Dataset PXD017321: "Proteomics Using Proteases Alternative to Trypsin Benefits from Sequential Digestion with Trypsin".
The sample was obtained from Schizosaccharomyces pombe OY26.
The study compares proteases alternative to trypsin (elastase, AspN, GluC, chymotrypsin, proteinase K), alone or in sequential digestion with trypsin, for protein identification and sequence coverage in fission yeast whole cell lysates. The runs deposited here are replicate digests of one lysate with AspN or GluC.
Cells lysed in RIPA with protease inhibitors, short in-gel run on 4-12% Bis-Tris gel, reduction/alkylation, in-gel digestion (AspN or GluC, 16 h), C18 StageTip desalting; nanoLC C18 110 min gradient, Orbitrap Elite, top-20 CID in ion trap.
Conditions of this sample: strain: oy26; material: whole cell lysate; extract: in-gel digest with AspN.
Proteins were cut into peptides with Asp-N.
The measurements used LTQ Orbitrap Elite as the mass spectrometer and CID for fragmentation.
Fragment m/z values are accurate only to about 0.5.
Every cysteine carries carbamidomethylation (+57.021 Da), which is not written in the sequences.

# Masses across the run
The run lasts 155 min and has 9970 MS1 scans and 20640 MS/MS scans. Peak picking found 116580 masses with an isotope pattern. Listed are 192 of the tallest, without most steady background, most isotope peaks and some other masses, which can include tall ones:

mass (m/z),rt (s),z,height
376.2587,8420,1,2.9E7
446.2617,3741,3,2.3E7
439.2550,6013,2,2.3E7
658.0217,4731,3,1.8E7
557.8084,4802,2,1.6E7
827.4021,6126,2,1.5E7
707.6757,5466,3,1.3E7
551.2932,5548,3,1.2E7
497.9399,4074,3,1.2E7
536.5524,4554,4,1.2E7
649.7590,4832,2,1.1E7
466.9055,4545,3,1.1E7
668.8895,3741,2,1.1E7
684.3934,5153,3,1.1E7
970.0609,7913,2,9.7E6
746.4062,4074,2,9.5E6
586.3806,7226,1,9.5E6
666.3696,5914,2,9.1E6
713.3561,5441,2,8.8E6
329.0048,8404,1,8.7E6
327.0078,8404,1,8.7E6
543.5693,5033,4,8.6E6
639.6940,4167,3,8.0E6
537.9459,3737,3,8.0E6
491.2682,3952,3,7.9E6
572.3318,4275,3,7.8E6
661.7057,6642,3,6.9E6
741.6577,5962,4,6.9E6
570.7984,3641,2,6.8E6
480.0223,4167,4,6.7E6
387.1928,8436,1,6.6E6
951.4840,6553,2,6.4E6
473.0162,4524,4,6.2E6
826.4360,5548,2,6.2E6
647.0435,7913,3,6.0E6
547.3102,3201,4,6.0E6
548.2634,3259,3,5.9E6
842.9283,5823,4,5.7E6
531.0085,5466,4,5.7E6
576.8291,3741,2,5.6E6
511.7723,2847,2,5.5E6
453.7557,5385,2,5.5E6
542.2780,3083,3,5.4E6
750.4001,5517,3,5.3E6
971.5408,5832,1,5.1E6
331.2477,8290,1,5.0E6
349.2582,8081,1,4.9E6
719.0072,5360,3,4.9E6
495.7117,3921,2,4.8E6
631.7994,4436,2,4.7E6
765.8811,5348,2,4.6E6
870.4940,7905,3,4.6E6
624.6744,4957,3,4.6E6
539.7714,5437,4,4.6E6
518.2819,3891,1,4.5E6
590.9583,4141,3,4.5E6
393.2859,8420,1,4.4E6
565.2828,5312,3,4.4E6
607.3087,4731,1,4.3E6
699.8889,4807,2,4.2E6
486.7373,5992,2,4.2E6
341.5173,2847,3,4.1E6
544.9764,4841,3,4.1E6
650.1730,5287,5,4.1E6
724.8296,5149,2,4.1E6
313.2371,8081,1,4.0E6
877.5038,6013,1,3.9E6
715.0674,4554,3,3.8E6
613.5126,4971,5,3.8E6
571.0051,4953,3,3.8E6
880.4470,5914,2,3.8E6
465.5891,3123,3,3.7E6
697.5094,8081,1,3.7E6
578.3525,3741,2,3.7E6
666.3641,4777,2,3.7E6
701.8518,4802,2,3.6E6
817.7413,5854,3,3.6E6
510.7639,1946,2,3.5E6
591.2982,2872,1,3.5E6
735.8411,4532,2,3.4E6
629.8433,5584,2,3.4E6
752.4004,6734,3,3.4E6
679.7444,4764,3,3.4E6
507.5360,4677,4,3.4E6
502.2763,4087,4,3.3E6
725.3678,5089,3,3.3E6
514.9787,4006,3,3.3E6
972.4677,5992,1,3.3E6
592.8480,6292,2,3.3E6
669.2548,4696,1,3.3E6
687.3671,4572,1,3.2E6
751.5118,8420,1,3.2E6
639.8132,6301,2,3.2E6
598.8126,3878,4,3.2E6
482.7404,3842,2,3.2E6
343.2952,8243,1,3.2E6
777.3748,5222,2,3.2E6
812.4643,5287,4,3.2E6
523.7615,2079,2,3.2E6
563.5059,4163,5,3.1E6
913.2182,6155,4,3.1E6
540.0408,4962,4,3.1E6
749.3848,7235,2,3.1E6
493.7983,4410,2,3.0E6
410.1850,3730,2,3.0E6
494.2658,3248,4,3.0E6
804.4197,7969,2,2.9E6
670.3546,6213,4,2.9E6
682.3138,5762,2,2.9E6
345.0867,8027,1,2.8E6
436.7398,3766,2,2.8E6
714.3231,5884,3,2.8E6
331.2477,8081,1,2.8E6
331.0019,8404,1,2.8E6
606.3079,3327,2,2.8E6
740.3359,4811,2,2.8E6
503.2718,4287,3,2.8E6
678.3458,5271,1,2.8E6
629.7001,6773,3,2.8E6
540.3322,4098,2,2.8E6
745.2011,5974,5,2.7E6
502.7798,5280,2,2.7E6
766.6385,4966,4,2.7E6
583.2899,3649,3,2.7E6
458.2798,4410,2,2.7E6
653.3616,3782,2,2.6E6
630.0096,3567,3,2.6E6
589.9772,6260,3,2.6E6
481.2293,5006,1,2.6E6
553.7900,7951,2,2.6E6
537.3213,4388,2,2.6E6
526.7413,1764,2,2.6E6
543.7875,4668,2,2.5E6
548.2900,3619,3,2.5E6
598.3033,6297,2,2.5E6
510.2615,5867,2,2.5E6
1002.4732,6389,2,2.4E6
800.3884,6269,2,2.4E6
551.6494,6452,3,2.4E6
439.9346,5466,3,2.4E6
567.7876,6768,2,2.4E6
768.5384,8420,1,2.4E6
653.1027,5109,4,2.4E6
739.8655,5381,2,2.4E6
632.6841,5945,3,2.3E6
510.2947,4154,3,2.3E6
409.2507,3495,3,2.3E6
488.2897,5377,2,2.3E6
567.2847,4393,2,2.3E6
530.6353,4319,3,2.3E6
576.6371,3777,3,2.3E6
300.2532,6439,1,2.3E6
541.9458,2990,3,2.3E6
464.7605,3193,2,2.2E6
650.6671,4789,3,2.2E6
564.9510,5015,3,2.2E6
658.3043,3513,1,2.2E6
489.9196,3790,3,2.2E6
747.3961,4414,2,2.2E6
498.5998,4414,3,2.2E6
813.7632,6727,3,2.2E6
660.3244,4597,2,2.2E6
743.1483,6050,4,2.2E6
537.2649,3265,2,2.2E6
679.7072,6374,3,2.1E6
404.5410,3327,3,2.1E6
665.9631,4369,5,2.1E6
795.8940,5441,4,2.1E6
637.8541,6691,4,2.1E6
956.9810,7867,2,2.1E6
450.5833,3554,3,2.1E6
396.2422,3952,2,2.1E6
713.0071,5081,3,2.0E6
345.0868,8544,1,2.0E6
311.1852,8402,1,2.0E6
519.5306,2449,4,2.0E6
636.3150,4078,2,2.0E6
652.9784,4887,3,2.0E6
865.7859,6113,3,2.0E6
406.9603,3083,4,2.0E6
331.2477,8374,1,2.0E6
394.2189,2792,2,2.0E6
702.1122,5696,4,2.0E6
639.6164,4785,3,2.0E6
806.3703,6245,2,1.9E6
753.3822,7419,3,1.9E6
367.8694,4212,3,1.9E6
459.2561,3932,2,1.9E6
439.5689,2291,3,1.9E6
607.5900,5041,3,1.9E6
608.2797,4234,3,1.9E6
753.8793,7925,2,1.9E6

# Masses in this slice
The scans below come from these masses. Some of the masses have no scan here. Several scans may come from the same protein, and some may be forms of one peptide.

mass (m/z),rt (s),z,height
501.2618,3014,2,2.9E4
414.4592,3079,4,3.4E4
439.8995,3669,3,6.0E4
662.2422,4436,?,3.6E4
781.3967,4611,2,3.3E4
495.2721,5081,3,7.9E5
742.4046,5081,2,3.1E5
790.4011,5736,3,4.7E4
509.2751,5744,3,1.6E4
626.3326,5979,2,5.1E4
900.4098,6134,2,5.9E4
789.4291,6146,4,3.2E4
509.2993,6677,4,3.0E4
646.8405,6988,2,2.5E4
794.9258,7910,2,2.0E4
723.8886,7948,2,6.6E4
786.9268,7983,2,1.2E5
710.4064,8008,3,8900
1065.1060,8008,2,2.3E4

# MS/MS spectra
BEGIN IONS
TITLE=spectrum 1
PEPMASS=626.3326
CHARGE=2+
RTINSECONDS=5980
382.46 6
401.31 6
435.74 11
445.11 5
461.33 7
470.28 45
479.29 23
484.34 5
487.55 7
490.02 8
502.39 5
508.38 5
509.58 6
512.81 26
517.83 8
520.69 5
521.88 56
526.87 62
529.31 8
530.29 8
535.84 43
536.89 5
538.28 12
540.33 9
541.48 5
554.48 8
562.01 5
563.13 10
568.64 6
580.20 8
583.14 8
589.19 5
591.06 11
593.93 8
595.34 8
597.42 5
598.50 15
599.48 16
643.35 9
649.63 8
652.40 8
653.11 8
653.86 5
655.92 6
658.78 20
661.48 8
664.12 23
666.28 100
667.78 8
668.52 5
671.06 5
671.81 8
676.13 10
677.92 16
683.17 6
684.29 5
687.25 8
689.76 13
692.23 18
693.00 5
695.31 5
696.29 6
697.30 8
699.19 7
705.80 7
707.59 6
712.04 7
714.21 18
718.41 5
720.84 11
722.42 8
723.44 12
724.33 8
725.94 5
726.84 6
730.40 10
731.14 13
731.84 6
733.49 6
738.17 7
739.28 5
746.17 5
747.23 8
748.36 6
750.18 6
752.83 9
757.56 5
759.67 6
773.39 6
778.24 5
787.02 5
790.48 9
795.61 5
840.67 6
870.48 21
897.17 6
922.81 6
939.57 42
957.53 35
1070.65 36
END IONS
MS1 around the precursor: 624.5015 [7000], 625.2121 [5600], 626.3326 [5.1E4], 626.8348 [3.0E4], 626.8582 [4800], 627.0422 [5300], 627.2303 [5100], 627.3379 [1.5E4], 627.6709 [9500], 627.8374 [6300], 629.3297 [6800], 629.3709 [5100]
Matched peaks:
y4 538.28
y6 +IA 722.42
b5 530.29
b6 +I 643.35
b8 +AR 870.48
b9 +S 957.53
b9 2+ 479.29
b10 +I 1070.65
b10 2+ 535.84
b9-H2O 939.57
ID: DTIAEIARSIY
ID confidence: almost certain
Protein: Importin subunit beta-3 (sal3, O74476)

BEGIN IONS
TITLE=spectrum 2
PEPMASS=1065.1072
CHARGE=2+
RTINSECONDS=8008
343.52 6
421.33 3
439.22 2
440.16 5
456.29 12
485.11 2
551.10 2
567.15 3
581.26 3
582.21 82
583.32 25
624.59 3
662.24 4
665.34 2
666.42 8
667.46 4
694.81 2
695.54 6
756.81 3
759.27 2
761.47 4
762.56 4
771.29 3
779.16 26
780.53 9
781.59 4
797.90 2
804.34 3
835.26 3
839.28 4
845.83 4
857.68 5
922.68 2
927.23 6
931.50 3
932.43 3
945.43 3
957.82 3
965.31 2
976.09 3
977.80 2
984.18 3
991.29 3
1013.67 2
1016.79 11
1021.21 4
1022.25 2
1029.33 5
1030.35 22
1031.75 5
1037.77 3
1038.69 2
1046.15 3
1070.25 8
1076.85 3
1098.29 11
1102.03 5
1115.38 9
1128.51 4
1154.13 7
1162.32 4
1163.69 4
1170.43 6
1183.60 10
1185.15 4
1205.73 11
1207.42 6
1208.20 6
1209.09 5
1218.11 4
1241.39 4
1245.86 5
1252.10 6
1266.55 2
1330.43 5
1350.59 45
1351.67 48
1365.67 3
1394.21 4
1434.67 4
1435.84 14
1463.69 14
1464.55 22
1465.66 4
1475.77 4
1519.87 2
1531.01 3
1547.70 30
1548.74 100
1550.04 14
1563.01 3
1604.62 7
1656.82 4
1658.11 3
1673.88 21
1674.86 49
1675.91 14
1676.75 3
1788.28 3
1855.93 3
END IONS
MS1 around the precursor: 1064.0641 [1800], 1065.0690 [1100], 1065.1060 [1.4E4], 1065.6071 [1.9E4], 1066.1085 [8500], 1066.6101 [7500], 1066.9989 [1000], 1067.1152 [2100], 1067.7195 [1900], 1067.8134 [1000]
Matched peaks:
y4 485.11
y5 +P 582.21
y12 1350.59
y13 +L 1463.69
y15 +PL 1673.88
b4 456.29
b6 +PL 666.42
b7 +L 779.16
b11 1207.42
b13 +NI 1434.67
b14 +L 1547.70
y15-NH3 1656.82
b4-NH3 439.22
b7-H2O 761.47
b9-H2O 945.43
y5 isotope 583.32
b6 isotope 667.46
ID: DQVIPLLPSLMNILPPLQQ
ID confidence: almost certain
Protein: Importin subunit beta-3 (sal3, O74476)

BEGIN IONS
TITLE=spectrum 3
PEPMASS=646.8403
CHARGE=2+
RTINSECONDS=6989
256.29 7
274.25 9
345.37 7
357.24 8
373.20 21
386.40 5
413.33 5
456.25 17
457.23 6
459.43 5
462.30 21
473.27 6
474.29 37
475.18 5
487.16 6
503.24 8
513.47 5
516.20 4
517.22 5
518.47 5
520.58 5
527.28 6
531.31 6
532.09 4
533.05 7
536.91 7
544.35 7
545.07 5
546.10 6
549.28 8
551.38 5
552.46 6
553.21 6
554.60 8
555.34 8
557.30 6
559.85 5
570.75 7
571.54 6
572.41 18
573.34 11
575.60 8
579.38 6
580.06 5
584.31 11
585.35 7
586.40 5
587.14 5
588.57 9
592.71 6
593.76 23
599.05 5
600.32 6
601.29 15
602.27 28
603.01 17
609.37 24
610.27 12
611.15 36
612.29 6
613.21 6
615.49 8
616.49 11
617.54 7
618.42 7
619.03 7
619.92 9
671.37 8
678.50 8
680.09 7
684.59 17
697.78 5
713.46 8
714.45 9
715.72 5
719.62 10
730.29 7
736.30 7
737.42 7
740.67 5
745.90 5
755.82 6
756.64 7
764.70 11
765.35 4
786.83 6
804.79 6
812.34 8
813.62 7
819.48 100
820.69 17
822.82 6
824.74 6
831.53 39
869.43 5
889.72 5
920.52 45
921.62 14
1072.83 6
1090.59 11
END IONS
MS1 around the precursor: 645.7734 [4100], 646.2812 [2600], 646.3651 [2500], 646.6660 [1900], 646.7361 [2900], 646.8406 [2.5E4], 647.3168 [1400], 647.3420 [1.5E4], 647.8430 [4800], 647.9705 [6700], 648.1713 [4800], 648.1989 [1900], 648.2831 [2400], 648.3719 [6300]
Matched peaks:
y5 462.30
y6 +F 609.37
y8 +PL 819.48
y9 +T 920.52
b3 +DSA 274.25
b4 +V 373.20
b5 +T 474.29
b8 +PLF 831.53
b5-H2O 456.25
b6-H2O 553.21
b11 or y11 1090.59
b5 isotope 475.18
y6 isotope 610.27
y9 isotope 921.62
ID: DSAVTPLFTTGLA
ID confidence: almost certain
Protein: Importin subunit beta-3 (sal3, O74476)

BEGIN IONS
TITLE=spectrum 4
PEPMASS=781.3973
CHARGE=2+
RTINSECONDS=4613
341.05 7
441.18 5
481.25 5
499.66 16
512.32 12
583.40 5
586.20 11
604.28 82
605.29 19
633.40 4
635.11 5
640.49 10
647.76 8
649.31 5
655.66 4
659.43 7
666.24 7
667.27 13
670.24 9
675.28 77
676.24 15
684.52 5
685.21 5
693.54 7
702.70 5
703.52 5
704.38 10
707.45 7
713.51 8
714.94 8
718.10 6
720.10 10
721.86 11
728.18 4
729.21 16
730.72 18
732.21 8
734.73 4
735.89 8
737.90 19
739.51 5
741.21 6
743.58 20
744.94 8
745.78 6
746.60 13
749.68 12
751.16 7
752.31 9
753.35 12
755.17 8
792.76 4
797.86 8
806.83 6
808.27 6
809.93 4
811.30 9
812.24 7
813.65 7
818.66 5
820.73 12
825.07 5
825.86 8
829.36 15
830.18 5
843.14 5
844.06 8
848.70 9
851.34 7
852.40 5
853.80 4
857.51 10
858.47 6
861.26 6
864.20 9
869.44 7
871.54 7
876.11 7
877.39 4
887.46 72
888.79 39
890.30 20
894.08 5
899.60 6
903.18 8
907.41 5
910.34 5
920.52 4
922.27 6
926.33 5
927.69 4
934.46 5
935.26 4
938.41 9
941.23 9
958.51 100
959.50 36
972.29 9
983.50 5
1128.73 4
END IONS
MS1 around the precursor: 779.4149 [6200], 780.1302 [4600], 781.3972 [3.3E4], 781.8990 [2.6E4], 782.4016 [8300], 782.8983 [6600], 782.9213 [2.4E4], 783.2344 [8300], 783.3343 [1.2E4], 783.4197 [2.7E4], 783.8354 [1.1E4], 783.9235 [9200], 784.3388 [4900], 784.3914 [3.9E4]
Matched peaks:
y6 604.28
y7 +A 675.28
y13 2+ 667.27
b8 887.46
b9 +A 958.51
b8-H2O 869.44
y6 isotope 605.29
y7 isotope 676.24
b9 isotope 959.50
ID: DIFAKQALAPDQSAS
ID confidence: almost certain
Protein: Uncharacterized oxidoreductase C663.06c (SPCC663.06c, Q7Z9I4)

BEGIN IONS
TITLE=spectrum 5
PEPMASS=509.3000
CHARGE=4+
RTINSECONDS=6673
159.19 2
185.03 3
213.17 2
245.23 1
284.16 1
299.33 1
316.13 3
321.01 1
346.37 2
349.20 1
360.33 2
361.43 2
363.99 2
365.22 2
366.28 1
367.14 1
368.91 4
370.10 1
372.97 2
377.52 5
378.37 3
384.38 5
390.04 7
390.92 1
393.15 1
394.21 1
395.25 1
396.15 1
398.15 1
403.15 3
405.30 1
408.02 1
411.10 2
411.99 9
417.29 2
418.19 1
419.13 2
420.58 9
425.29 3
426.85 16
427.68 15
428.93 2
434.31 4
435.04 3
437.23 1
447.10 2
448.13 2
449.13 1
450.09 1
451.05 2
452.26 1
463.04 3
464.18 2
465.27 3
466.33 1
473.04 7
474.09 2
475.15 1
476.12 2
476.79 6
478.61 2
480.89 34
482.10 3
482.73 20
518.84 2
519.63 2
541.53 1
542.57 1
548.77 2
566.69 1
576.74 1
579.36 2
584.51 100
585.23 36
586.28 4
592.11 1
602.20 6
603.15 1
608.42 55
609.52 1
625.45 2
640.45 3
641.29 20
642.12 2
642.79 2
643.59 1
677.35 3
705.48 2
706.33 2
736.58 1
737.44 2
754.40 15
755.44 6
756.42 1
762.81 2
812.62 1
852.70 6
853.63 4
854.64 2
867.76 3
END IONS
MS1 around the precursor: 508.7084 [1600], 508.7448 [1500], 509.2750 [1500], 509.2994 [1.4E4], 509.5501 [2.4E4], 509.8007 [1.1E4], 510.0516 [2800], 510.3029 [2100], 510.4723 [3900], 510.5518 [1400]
Matched peaks:
y7 852.70
y7 2+ 426.85
y9 2+ +WE 584.51
y10 2+ +L 641.29
b4 411.99
b7 +VNE 754.40
b8 2+ +L 434.31
a2 185.03
y8-NH3 2+ or y8-H2O 2+ 482.73
y15 3+ or b6-NH3 608.42
y7 isotope 853.63
ID: DPAKVNELWEPILRKLL
ID confidence: almost certain
Protein: Importin subunit beta-3 (sal3, O74476)

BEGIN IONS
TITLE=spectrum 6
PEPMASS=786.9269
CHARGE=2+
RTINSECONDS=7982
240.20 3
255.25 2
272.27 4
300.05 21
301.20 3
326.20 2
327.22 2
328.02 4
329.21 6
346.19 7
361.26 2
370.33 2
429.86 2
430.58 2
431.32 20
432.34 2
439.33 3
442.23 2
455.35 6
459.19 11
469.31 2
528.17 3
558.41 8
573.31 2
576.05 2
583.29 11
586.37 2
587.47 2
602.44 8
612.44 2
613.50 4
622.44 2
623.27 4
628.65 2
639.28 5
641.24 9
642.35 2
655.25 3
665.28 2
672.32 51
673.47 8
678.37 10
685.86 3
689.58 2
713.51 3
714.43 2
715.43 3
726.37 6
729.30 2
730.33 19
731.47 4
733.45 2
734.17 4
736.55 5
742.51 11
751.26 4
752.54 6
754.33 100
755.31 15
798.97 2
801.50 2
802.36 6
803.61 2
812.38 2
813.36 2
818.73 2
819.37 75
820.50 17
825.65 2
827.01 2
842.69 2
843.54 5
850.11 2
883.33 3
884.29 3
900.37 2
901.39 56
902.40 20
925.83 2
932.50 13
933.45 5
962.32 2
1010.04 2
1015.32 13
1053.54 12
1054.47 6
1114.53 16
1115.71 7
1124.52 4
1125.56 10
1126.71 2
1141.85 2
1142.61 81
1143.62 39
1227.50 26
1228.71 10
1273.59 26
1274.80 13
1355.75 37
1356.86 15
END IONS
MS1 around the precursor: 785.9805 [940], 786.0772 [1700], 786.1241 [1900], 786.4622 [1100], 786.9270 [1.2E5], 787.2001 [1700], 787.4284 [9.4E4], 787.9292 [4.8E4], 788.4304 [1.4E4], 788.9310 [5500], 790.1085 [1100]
Matched peaks:
y3 +QQA 346.19
y4 +L 459.19
y6 +NV 672.32
y7 +F 819.37
y8 +L 932.50
y10 +PL 1142.61
y11 +M 1273.59
b3 +DAI 300.05
b4 +M 431.32
b5 +P 528.17
b6 +L 641.24
b7 +L 754.33
b8 +F 901.39
b9 +N 1015.32
b10 +V 1114.53
b11 +L 1227.50
b12 +Q 1355.75
y3-H2O 328.02
y6-NH3 655.25
y7-NH3 802.36
y10-NH3 1125.56
b6-H2O 623.27
b8-H2O 883.33
a7 726.37
b4 isotope 432.34
b6 isotope 642.35
y6 isotope 673.47
b7 isotope 755.31
y7 isotope 820.50
b8 isotope 902.40
y8 isotope 933.45
b10 isotope 1115.71
y10-NH3 isotope 1126.71
y10 isotope 1143.62
b12 isotope 1356.86
ID: DAIMPLLFNVLQQA
ID confidence: almost certain
Protein: Importin subunit beta-3 (sal3, O74476)

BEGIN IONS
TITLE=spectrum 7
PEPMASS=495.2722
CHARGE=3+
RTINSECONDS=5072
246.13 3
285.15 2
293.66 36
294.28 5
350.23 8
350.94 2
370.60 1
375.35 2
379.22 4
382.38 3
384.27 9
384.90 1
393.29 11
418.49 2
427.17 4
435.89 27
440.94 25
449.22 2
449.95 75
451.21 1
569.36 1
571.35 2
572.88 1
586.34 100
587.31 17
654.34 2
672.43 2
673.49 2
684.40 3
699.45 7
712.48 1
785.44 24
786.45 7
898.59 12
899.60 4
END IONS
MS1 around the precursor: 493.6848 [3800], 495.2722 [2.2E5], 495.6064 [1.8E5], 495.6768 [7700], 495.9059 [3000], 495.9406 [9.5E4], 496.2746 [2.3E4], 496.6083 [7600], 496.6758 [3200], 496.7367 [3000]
Matched peaks:
y2 +AR 246.13
y3 +E 375.35
y5 +PN 586.34
y5 2+ 293.66
y6 +L 699.45
y6 2+ 350.23
b4 571.35
b5 +T 672.43
b6 +L 785.44
b6 2+ 393.29
b7 +L 898.59
b7 2+ 449.95
b6-H2O 2+ 384.27
b7-H2O 2+ 440.94
y5 isotope 587.31
b6 isotope 786.45
b7 isotope 899.60
ID: DRLWTLLPNEAR
ID confidence: almost certain
Protein: Large ribosomal subunit protein uL15A (rpl2802, P36585)

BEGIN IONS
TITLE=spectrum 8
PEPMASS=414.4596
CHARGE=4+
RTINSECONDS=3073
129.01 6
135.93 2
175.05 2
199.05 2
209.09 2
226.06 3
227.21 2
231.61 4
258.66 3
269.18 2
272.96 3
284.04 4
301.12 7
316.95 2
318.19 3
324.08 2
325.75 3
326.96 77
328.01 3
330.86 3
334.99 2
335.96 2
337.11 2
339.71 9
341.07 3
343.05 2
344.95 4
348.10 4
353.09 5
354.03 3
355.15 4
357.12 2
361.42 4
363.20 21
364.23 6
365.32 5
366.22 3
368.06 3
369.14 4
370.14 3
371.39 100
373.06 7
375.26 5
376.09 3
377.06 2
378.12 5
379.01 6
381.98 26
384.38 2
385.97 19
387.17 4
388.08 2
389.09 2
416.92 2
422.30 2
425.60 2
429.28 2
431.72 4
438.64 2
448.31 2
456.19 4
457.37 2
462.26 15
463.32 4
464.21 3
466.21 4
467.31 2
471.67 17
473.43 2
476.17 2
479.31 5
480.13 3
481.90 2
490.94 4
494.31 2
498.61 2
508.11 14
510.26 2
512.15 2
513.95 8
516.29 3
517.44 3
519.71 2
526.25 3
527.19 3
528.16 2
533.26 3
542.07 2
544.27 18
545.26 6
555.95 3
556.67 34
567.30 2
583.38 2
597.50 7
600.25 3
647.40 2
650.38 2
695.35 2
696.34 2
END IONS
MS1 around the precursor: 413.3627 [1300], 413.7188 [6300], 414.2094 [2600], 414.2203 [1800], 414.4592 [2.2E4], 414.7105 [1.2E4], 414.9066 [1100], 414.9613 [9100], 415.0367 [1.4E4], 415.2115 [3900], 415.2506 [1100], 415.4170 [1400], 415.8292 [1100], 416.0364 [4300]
Matched peaks:
y3 +GMR 363.20
y4 +V 462.26
y9 2+ 508.11
y10 2+ +P 556.67
y10 3+ 371.39
y12 3+ +YH 471.67
y13 3+ +K 513.95
b4 544.27
y3 isotope 364.23
y4 isotope 463.32
b4 isotope 545.26
ID: DKYHPGYFGKVGMR
ID confidence: almost certain
Protein: Large ribosomal subunit protein uL15A (rpl2802, P36585) (or a close relative)

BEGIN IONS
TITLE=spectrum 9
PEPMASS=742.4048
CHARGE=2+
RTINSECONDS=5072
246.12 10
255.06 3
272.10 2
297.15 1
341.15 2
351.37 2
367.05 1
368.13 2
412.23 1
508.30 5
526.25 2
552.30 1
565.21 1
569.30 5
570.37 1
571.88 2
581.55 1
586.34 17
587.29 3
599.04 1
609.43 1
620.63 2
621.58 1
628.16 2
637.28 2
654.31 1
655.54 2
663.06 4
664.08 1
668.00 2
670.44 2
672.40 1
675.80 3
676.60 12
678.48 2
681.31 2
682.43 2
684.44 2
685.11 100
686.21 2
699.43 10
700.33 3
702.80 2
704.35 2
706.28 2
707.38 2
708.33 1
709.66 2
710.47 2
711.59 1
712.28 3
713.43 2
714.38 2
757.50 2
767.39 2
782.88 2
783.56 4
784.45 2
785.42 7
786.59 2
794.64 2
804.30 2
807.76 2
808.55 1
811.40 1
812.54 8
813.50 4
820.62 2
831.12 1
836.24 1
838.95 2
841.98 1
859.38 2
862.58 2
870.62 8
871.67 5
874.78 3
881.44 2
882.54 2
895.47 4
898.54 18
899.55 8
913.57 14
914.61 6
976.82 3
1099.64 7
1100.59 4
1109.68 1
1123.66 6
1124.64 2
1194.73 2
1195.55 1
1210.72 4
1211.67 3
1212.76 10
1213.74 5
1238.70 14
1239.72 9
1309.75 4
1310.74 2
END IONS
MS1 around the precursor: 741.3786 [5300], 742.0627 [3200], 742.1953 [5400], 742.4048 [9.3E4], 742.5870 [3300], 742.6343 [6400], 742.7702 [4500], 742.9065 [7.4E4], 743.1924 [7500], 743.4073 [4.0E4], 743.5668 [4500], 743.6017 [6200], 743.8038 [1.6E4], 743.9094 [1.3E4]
The same neutral mass as scan 7, in a different charge state and at about the same time. Recurring here: that scan's b6, b7, y2, y5 and y6.
Matched peaks:
y2 +AR 246.12
y5 +PNE 586.34
y6 +L 699.43
y7 +L 812.54
y8 +T 913.57
y9 +W 1099.64
y10 +L 1212.76
y11 2+ +R 685.11
b2 +DR 272.10
b6 785.42
b7 +L 898.54
b10 +PNE 1238.70
b11 +A 1309.75
y5-NH3 569.30
y6-NH3 682.43
y8-H2O 895.47
y10-H2O 1194.73
b2-NH3 255.06
b7-NH3 881.44
a7 870.62
a10 1210.72
y5-NH3 isotope 570.37
y5 isotope 587.29
y6 isotope 700.33
b6 isotope 786.59
y7 isotope 813.50
b7 isotope 899.55
y8 isotope 914.61
y9 isotope 1100.59
y10-H2O isotope 1195.55
y10 isotope 1213.74
b10 isotope 1239.72
b11 isotope 1310.74
ID: DRLWTLLPNEAR
ID confidence: almost certain
Protein: Large ribosomal subunit protein uL15A (rpl2802, P36585)

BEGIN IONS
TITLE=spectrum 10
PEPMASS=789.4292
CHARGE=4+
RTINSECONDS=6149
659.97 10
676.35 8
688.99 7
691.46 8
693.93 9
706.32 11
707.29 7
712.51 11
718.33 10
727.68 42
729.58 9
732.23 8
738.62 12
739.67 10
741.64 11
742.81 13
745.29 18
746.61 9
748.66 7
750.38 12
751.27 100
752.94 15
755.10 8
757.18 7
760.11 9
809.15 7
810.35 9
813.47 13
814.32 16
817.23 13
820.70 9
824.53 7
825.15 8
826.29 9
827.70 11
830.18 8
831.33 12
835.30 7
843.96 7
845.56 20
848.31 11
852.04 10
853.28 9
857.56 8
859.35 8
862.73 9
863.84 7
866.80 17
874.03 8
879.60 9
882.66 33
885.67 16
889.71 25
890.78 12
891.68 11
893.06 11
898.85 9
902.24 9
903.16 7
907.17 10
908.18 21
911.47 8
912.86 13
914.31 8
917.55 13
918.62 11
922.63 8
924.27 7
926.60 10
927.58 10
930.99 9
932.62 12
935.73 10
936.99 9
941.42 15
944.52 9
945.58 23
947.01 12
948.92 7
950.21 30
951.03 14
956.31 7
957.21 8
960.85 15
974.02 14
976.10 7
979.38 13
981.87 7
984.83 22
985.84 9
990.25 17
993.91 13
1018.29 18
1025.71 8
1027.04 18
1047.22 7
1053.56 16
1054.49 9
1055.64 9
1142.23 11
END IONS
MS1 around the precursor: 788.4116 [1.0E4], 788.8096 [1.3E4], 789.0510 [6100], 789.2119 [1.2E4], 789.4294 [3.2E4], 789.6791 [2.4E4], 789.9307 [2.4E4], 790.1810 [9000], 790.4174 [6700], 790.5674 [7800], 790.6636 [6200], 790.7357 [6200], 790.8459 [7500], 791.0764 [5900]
Matched peaks: no assignments
ID: unknown

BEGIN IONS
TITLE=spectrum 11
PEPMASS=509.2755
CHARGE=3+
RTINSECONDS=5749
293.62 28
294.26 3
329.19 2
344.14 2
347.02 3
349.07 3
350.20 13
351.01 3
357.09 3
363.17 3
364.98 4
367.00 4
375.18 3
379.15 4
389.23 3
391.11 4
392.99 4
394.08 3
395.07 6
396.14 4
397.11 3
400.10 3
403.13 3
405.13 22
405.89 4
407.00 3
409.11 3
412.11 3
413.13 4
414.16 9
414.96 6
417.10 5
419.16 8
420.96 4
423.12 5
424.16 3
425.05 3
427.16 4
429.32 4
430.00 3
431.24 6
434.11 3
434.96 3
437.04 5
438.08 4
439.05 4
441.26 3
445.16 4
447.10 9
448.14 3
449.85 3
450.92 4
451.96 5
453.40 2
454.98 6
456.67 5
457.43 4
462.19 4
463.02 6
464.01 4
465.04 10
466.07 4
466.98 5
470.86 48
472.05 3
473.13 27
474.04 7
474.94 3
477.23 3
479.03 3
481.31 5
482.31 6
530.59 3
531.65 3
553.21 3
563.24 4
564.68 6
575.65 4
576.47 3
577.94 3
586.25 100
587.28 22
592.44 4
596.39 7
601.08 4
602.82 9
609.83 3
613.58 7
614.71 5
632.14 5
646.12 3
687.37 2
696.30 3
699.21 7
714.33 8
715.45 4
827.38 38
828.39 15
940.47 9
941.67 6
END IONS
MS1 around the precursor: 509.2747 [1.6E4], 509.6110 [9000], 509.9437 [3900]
Relative to scan 9, the neutral mass is about 42.01 Da heavier. Recurring here: that scan's y5. Shifted by that mass: that scan's b6 to 827.38, b7 to 940.47.
Matched peaks:
y3 +EAR 375.18
y5 +PN 586.25
y5 2+ 293.62
y6 2+ +L 350.20
b3 +(ac)-DRL 427.16
b5 +WT 714.33
b6 +L 827.38
b6 2+ 414.16
b7 +L 940.47
b7 2+ 470.86
b6-H2O 2+ 405.13
y5 isotope 587.28
b5 isotope 715.45
b6 isotope 828.39
ID: (ac)-DRLWTLLPNEAR
ID confidence: more likely than not
Protein: Large ribosomal subunit protein uL15A (rpl2802, P36585), if the peptide is right

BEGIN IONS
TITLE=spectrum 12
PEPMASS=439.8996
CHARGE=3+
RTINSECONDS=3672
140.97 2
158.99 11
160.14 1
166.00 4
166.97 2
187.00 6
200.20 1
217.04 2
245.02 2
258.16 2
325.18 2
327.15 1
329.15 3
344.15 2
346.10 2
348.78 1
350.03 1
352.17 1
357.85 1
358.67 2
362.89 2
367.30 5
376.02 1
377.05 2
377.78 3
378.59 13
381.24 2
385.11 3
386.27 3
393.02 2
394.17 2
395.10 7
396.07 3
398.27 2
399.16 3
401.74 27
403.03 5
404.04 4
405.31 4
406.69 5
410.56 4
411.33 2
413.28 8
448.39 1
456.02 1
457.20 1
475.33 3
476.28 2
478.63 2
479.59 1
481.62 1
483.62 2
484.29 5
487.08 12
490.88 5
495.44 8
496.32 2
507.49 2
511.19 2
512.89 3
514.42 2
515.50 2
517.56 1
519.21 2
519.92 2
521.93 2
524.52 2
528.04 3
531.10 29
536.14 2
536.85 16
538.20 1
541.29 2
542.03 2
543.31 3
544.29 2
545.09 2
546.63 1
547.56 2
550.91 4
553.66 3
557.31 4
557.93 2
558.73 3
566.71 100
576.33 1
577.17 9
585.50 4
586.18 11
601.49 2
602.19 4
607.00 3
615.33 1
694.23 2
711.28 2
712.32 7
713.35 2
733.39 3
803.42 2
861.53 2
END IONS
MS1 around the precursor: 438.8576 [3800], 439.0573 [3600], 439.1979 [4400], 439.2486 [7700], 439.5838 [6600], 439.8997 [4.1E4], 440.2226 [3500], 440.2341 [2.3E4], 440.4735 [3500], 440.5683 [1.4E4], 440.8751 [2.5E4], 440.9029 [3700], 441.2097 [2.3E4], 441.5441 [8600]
Matched peaks:
y1 +F 166.00
y4 +EKY 586.18
y5 +F 733.39
y8 2+ +AKK 531.10
y9 2+ +A 566.71
y10 3+ +A 401.74
b2 +DA 187.00
b3 +A 258.16
b10 2+ 577.17
a2 158.99
b9-NH3 2+ or y7-NH3 2+ 487.08
y7 2+ or b9 2+ 495.44
ID: DAAAKKFEKYF
ID confidence: almost certain
Protein: Importin subunit beta-3 (sal3, O74476)

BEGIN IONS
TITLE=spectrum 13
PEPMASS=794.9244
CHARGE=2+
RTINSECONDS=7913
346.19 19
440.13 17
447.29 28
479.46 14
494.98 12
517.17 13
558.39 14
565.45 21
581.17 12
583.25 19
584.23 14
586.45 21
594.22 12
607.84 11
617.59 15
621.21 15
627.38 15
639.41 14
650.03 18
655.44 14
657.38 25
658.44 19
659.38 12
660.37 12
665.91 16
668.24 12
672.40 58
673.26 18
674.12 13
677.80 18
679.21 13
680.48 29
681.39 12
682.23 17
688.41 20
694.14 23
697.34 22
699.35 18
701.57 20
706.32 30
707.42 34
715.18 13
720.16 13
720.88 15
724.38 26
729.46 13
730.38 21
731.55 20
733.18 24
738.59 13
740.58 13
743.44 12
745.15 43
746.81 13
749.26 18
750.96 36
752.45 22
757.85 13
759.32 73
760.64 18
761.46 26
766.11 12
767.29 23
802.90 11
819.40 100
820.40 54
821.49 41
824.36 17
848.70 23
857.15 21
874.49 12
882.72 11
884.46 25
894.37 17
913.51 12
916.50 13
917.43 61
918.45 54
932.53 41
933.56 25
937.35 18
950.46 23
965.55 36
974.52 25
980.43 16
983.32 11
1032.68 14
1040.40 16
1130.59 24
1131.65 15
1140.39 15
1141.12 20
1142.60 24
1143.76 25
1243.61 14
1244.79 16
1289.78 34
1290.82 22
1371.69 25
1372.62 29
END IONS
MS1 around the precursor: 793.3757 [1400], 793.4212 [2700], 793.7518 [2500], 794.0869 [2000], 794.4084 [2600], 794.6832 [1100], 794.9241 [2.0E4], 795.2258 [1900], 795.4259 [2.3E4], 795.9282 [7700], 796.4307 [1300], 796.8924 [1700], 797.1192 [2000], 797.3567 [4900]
Against scan 6, this peptide measures about 15.99 Da heavier. Recurring here: that scan's y3, y6, y7, y8 and y10. Shifted by that mass: that scan's b4 to 447.29, b6 to 657.38, b8 to 917.43, b10 to 1130.59, b11 to 1243.61.
Matched peaks:
y3 +QQA 346.19
y5 +VL 558.39
y6 +N 672.40
y7 +F 819.40
y8 +L 932.53
y10 +PL 1142.60
y11 +M(ox) 1289.78
b4 447.29
b6 +PL 657.38
b8 +LF 917.43
b10 +NV 1130.59
b11 +L 1243.61
b12 +Q 1371.69
b6-H2O 639.41
b7-H2O 752.45
y6 isotope 673.26
y7 isotope 820.40
y8 isotope 933.56
b10 isotope 1131.65
y11 isotope 1290.82
ID: DAIM(ox)PLLFNVLQQA
ID confidence: almost certain
Protein: Importin subunit beta-3 (sal3, O74476)

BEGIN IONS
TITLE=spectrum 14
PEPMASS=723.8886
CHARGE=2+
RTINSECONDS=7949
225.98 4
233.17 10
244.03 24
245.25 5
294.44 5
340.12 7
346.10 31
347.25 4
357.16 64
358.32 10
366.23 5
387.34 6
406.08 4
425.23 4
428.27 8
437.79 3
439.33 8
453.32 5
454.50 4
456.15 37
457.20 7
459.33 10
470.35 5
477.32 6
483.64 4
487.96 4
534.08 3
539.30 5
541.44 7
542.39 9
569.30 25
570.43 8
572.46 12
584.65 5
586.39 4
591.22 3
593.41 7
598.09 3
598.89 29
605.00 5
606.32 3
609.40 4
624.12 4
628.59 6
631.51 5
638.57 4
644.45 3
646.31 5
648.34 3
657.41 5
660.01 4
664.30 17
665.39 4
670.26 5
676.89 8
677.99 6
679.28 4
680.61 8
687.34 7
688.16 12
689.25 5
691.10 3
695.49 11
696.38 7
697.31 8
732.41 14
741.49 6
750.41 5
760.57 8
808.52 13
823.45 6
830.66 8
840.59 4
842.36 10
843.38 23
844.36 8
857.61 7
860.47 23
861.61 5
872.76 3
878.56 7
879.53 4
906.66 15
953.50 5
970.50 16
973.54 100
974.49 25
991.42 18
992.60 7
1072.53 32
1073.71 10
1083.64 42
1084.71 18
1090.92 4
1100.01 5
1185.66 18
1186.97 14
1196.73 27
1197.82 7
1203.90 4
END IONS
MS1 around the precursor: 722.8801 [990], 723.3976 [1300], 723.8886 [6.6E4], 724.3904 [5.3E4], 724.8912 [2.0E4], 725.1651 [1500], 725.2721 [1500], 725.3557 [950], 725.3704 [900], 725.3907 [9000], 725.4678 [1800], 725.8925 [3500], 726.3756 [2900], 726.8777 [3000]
Matched peaks:
y4 477.32
y6 +CL 750.41
y7 +Q 878.56
y8 +L 991.42
b2 +DQ 244.03
b3 +L 357.16
b4 +V 456.15
b5 +L 569.30
b6 +Q 697.31
b8 +CL 970.50
b9 +L 1083.64
b10 +L 1196.73
y2-H2O 233.17
y3-H2O 346.10
y4-H2O 459.33
y5-H2O 572.46
y6-H2O 732.41
y7-H2O 860.47
y10-H2O 1185.66
b2-H2O 225.98
b3-NH3 340.12
b4-NH3 439.33
b6-H2O 679.28
b8-NH3 953.50
a4 428.27
b3 isotope 358.32
b4 isotope 457.20
b5 isotope 570.43
y7-H2O isotope 861.61
y7 isotope 879.53
y8 isotope 992.60
b9 isotope 1084.71
b10 isotope 1197.82
ID: DQLVLQCLLLMT
ID confidence: almost certain
Protein: Importin subunit beta-3 (sal3, O74476)

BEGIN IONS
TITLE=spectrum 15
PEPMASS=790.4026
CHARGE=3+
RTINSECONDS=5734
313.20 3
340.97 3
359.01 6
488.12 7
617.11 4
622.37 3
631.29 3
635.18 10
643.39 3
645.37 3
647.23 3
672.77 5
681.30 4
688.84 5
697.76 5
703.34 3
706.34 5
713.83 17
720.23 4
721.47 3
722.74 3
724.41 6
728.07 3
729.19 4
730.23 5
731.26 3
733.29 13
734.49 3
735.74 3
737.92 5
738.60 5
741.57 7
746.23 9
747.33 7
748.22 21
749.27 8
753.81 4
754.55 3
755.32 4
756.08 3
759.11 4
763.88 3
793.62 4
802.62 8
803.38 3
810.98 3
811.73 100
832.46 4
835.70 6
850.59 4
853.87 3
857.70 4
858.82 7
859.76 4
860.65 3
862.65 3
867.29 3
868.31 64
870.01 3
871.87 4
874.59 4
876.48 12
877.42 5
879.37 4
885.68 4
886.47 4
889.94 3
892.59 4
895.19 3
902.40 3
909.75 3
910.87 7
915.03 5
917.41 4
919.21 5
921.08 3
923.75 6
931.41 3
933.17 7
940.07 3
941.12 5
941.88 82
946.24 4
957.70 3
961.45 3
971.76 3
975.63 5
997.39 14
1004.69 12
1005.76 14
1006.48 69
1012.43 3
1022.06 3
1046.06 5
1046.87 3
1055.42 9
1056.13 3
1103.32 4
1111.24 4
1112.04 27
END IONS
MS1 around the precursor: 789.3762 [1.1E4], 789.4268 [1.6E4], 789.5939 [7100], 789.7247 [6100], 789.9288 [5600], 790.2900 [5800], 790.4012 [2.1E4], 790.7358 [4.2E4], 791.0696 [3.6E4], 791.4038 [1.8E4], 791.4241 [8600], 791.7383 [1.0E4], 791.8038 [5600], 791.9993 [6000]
Matched peaks:
y6 706.34
y8 +GI 876.48
y13 2+ 713.83
y15 2+ +PV 811.73
y16 2+ +I 868.31
y17 2+ +F 941.88
y18 2+ +E 1006.48
y19 3+ +W 733.29
b3 +DGW 359.01
b4 +E 488.12
b5 +F 635.18
b6 +I 748.22
b18 2+ 1004.69
b19 2+ +T 1055.42
b20 2+ +L 1112.04
y15-H2O 2+ 802.62
y20-H2O 3+ 746.23
y18-H2O 2+ or y18-NH3 2+ 997.39
b6 isotope 749.27
y8 isotope 877.42
ID: DGWEFIPVHGQQVGIRTSTLE
ID confidence: almost certain
Protein: Importin subunit beta-3 (sal3, O74476)

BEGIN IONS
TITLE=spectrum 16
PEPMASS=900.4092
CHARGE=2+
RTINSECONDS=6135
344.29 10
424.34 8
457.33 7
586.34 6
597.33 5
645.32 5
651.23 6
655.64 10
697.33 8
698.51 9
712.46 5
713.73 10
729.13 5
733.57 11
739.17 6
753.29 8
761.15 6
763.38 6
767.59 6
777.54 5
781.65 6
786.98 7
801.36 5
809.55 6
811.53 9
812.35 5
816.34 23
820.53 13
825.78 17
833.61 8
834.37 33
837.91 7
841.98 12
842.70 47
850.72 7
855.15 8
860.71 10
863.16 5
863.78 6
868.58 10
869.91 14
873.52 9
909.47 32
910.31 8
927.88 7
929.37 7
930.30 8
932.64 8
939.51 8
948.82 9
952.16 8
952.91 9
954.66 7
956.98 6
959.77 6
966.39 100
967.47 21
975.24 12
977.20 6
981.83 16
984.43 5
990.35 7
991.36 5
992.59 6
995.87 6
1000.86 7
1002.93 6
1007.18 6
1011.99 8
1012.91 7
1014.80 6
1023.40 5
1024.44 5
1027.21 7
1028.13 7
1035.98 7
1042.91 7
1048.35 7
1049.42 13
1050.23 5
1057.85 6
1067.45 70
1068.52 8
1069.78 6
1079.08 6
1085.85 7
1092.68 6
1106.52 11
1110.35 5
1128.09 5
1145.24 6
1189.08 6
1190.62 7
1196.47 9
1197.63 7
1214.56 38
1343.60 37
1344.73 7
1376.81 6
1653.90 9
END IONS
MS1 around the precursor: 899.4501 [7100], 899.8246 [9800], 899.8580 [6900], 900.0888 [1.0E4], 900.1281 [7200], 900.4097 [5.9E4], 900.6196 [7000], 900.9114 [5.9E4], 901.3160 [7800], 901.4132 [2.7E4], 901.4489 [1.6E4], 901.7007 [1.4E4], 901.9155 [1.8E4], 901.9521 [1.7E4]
Matched peaks:
y3 +NYK 424.34
y5 +SW 697.33
y6 +D 812.35
y7 +P 909.47
y8 +G 966.39
y9 +T 1067.45
y10 +F 1214.56
y11 +E 1343.60
y14 2+ +DLI 842.70
b3 +DDL 344.29
b4 +I 457.33
b5 +E 586.34
b7 +FT 834.37
b11 1190.62
y9-H2O 1049.42
y10-H2O 1196.47
b7-H2O 816.34
b8-H2O 873.52
y7 isotope 910.31
y8 isotope 967.47
y9-H2O isotope 1050.23
y9 isotope 1068.52
y10-H2O isotope 1197.63
y11 isotope 1344.73
ID: DDLIEFTGPDSWNYK
ID confidence: almost certain
Protein: Importin subunit beta-3 (sal3, O74476)

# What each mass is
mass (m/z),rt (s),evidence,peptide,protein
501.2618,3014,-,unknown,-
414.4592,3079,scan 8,DKYHPGYFGKVGMR,rpl2802 (or a close relative)
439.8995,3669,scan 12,DAAAKKFEKYF,sal3
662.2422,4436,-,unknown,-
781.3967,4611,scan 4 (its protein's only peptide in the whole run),DIFAKQALAPDQSAS,SPCC663.06c (rests on one peptide)
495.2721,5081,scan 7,DRLWTLLPNEAR,rpl2802
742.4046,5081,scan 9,DRLWTLLPNEAR,rpl2802
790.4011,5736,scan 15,DGWEFIPVHGQQVGIRTSTLE,sal3
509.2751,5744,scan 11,(ac)-DRLWTLLPNEAR (uncertain),"rpl2802, if the peptide is right"
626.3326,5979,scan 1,DTIAEIARSIY,sal3
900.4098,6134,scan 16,DDLIEFTGPDSWNYK,sal3
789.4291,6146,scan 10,unknown,-
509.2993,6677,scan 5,DPAKVNELWEPILRKLL,sal3
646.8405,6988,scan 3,DSAVTPLFTTGLA,sal3
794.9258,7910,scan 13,DAIM(ox)PLLFNVLQQA,sal3
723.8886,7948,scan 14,DQLVLQCLLLMT,sal3
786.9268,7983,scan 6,DAIMPLLFNVLQQA,sal3
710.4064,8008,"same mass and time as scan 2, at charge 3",DQVIPLLPSLMNILPPLQQ,sal3
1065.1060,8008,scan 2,DQVIPLLPSLMNILPPLQQ,sal3

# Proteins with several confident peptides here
- Scans 1, 2, 3, 5, 6, 12, 13, 14, 15 and 16: 9 peptides of Importin subunit beta-3 (sal3, O74476). These scans cover residues 121-131, 174-186, 213-231, 307-318, 525-549, 658-678, 744-760 and 893-907 of its 1095 residues.
- Scans 7, 8 and 9: 2 peptides of Large ribosomal subunit protein uL15A (rpl2802, P36585). These scans cover residues 46-59 and 76-87 of its 148 residues. 1 of the peptides could also come from a close relative. Scan 11 may belong here too.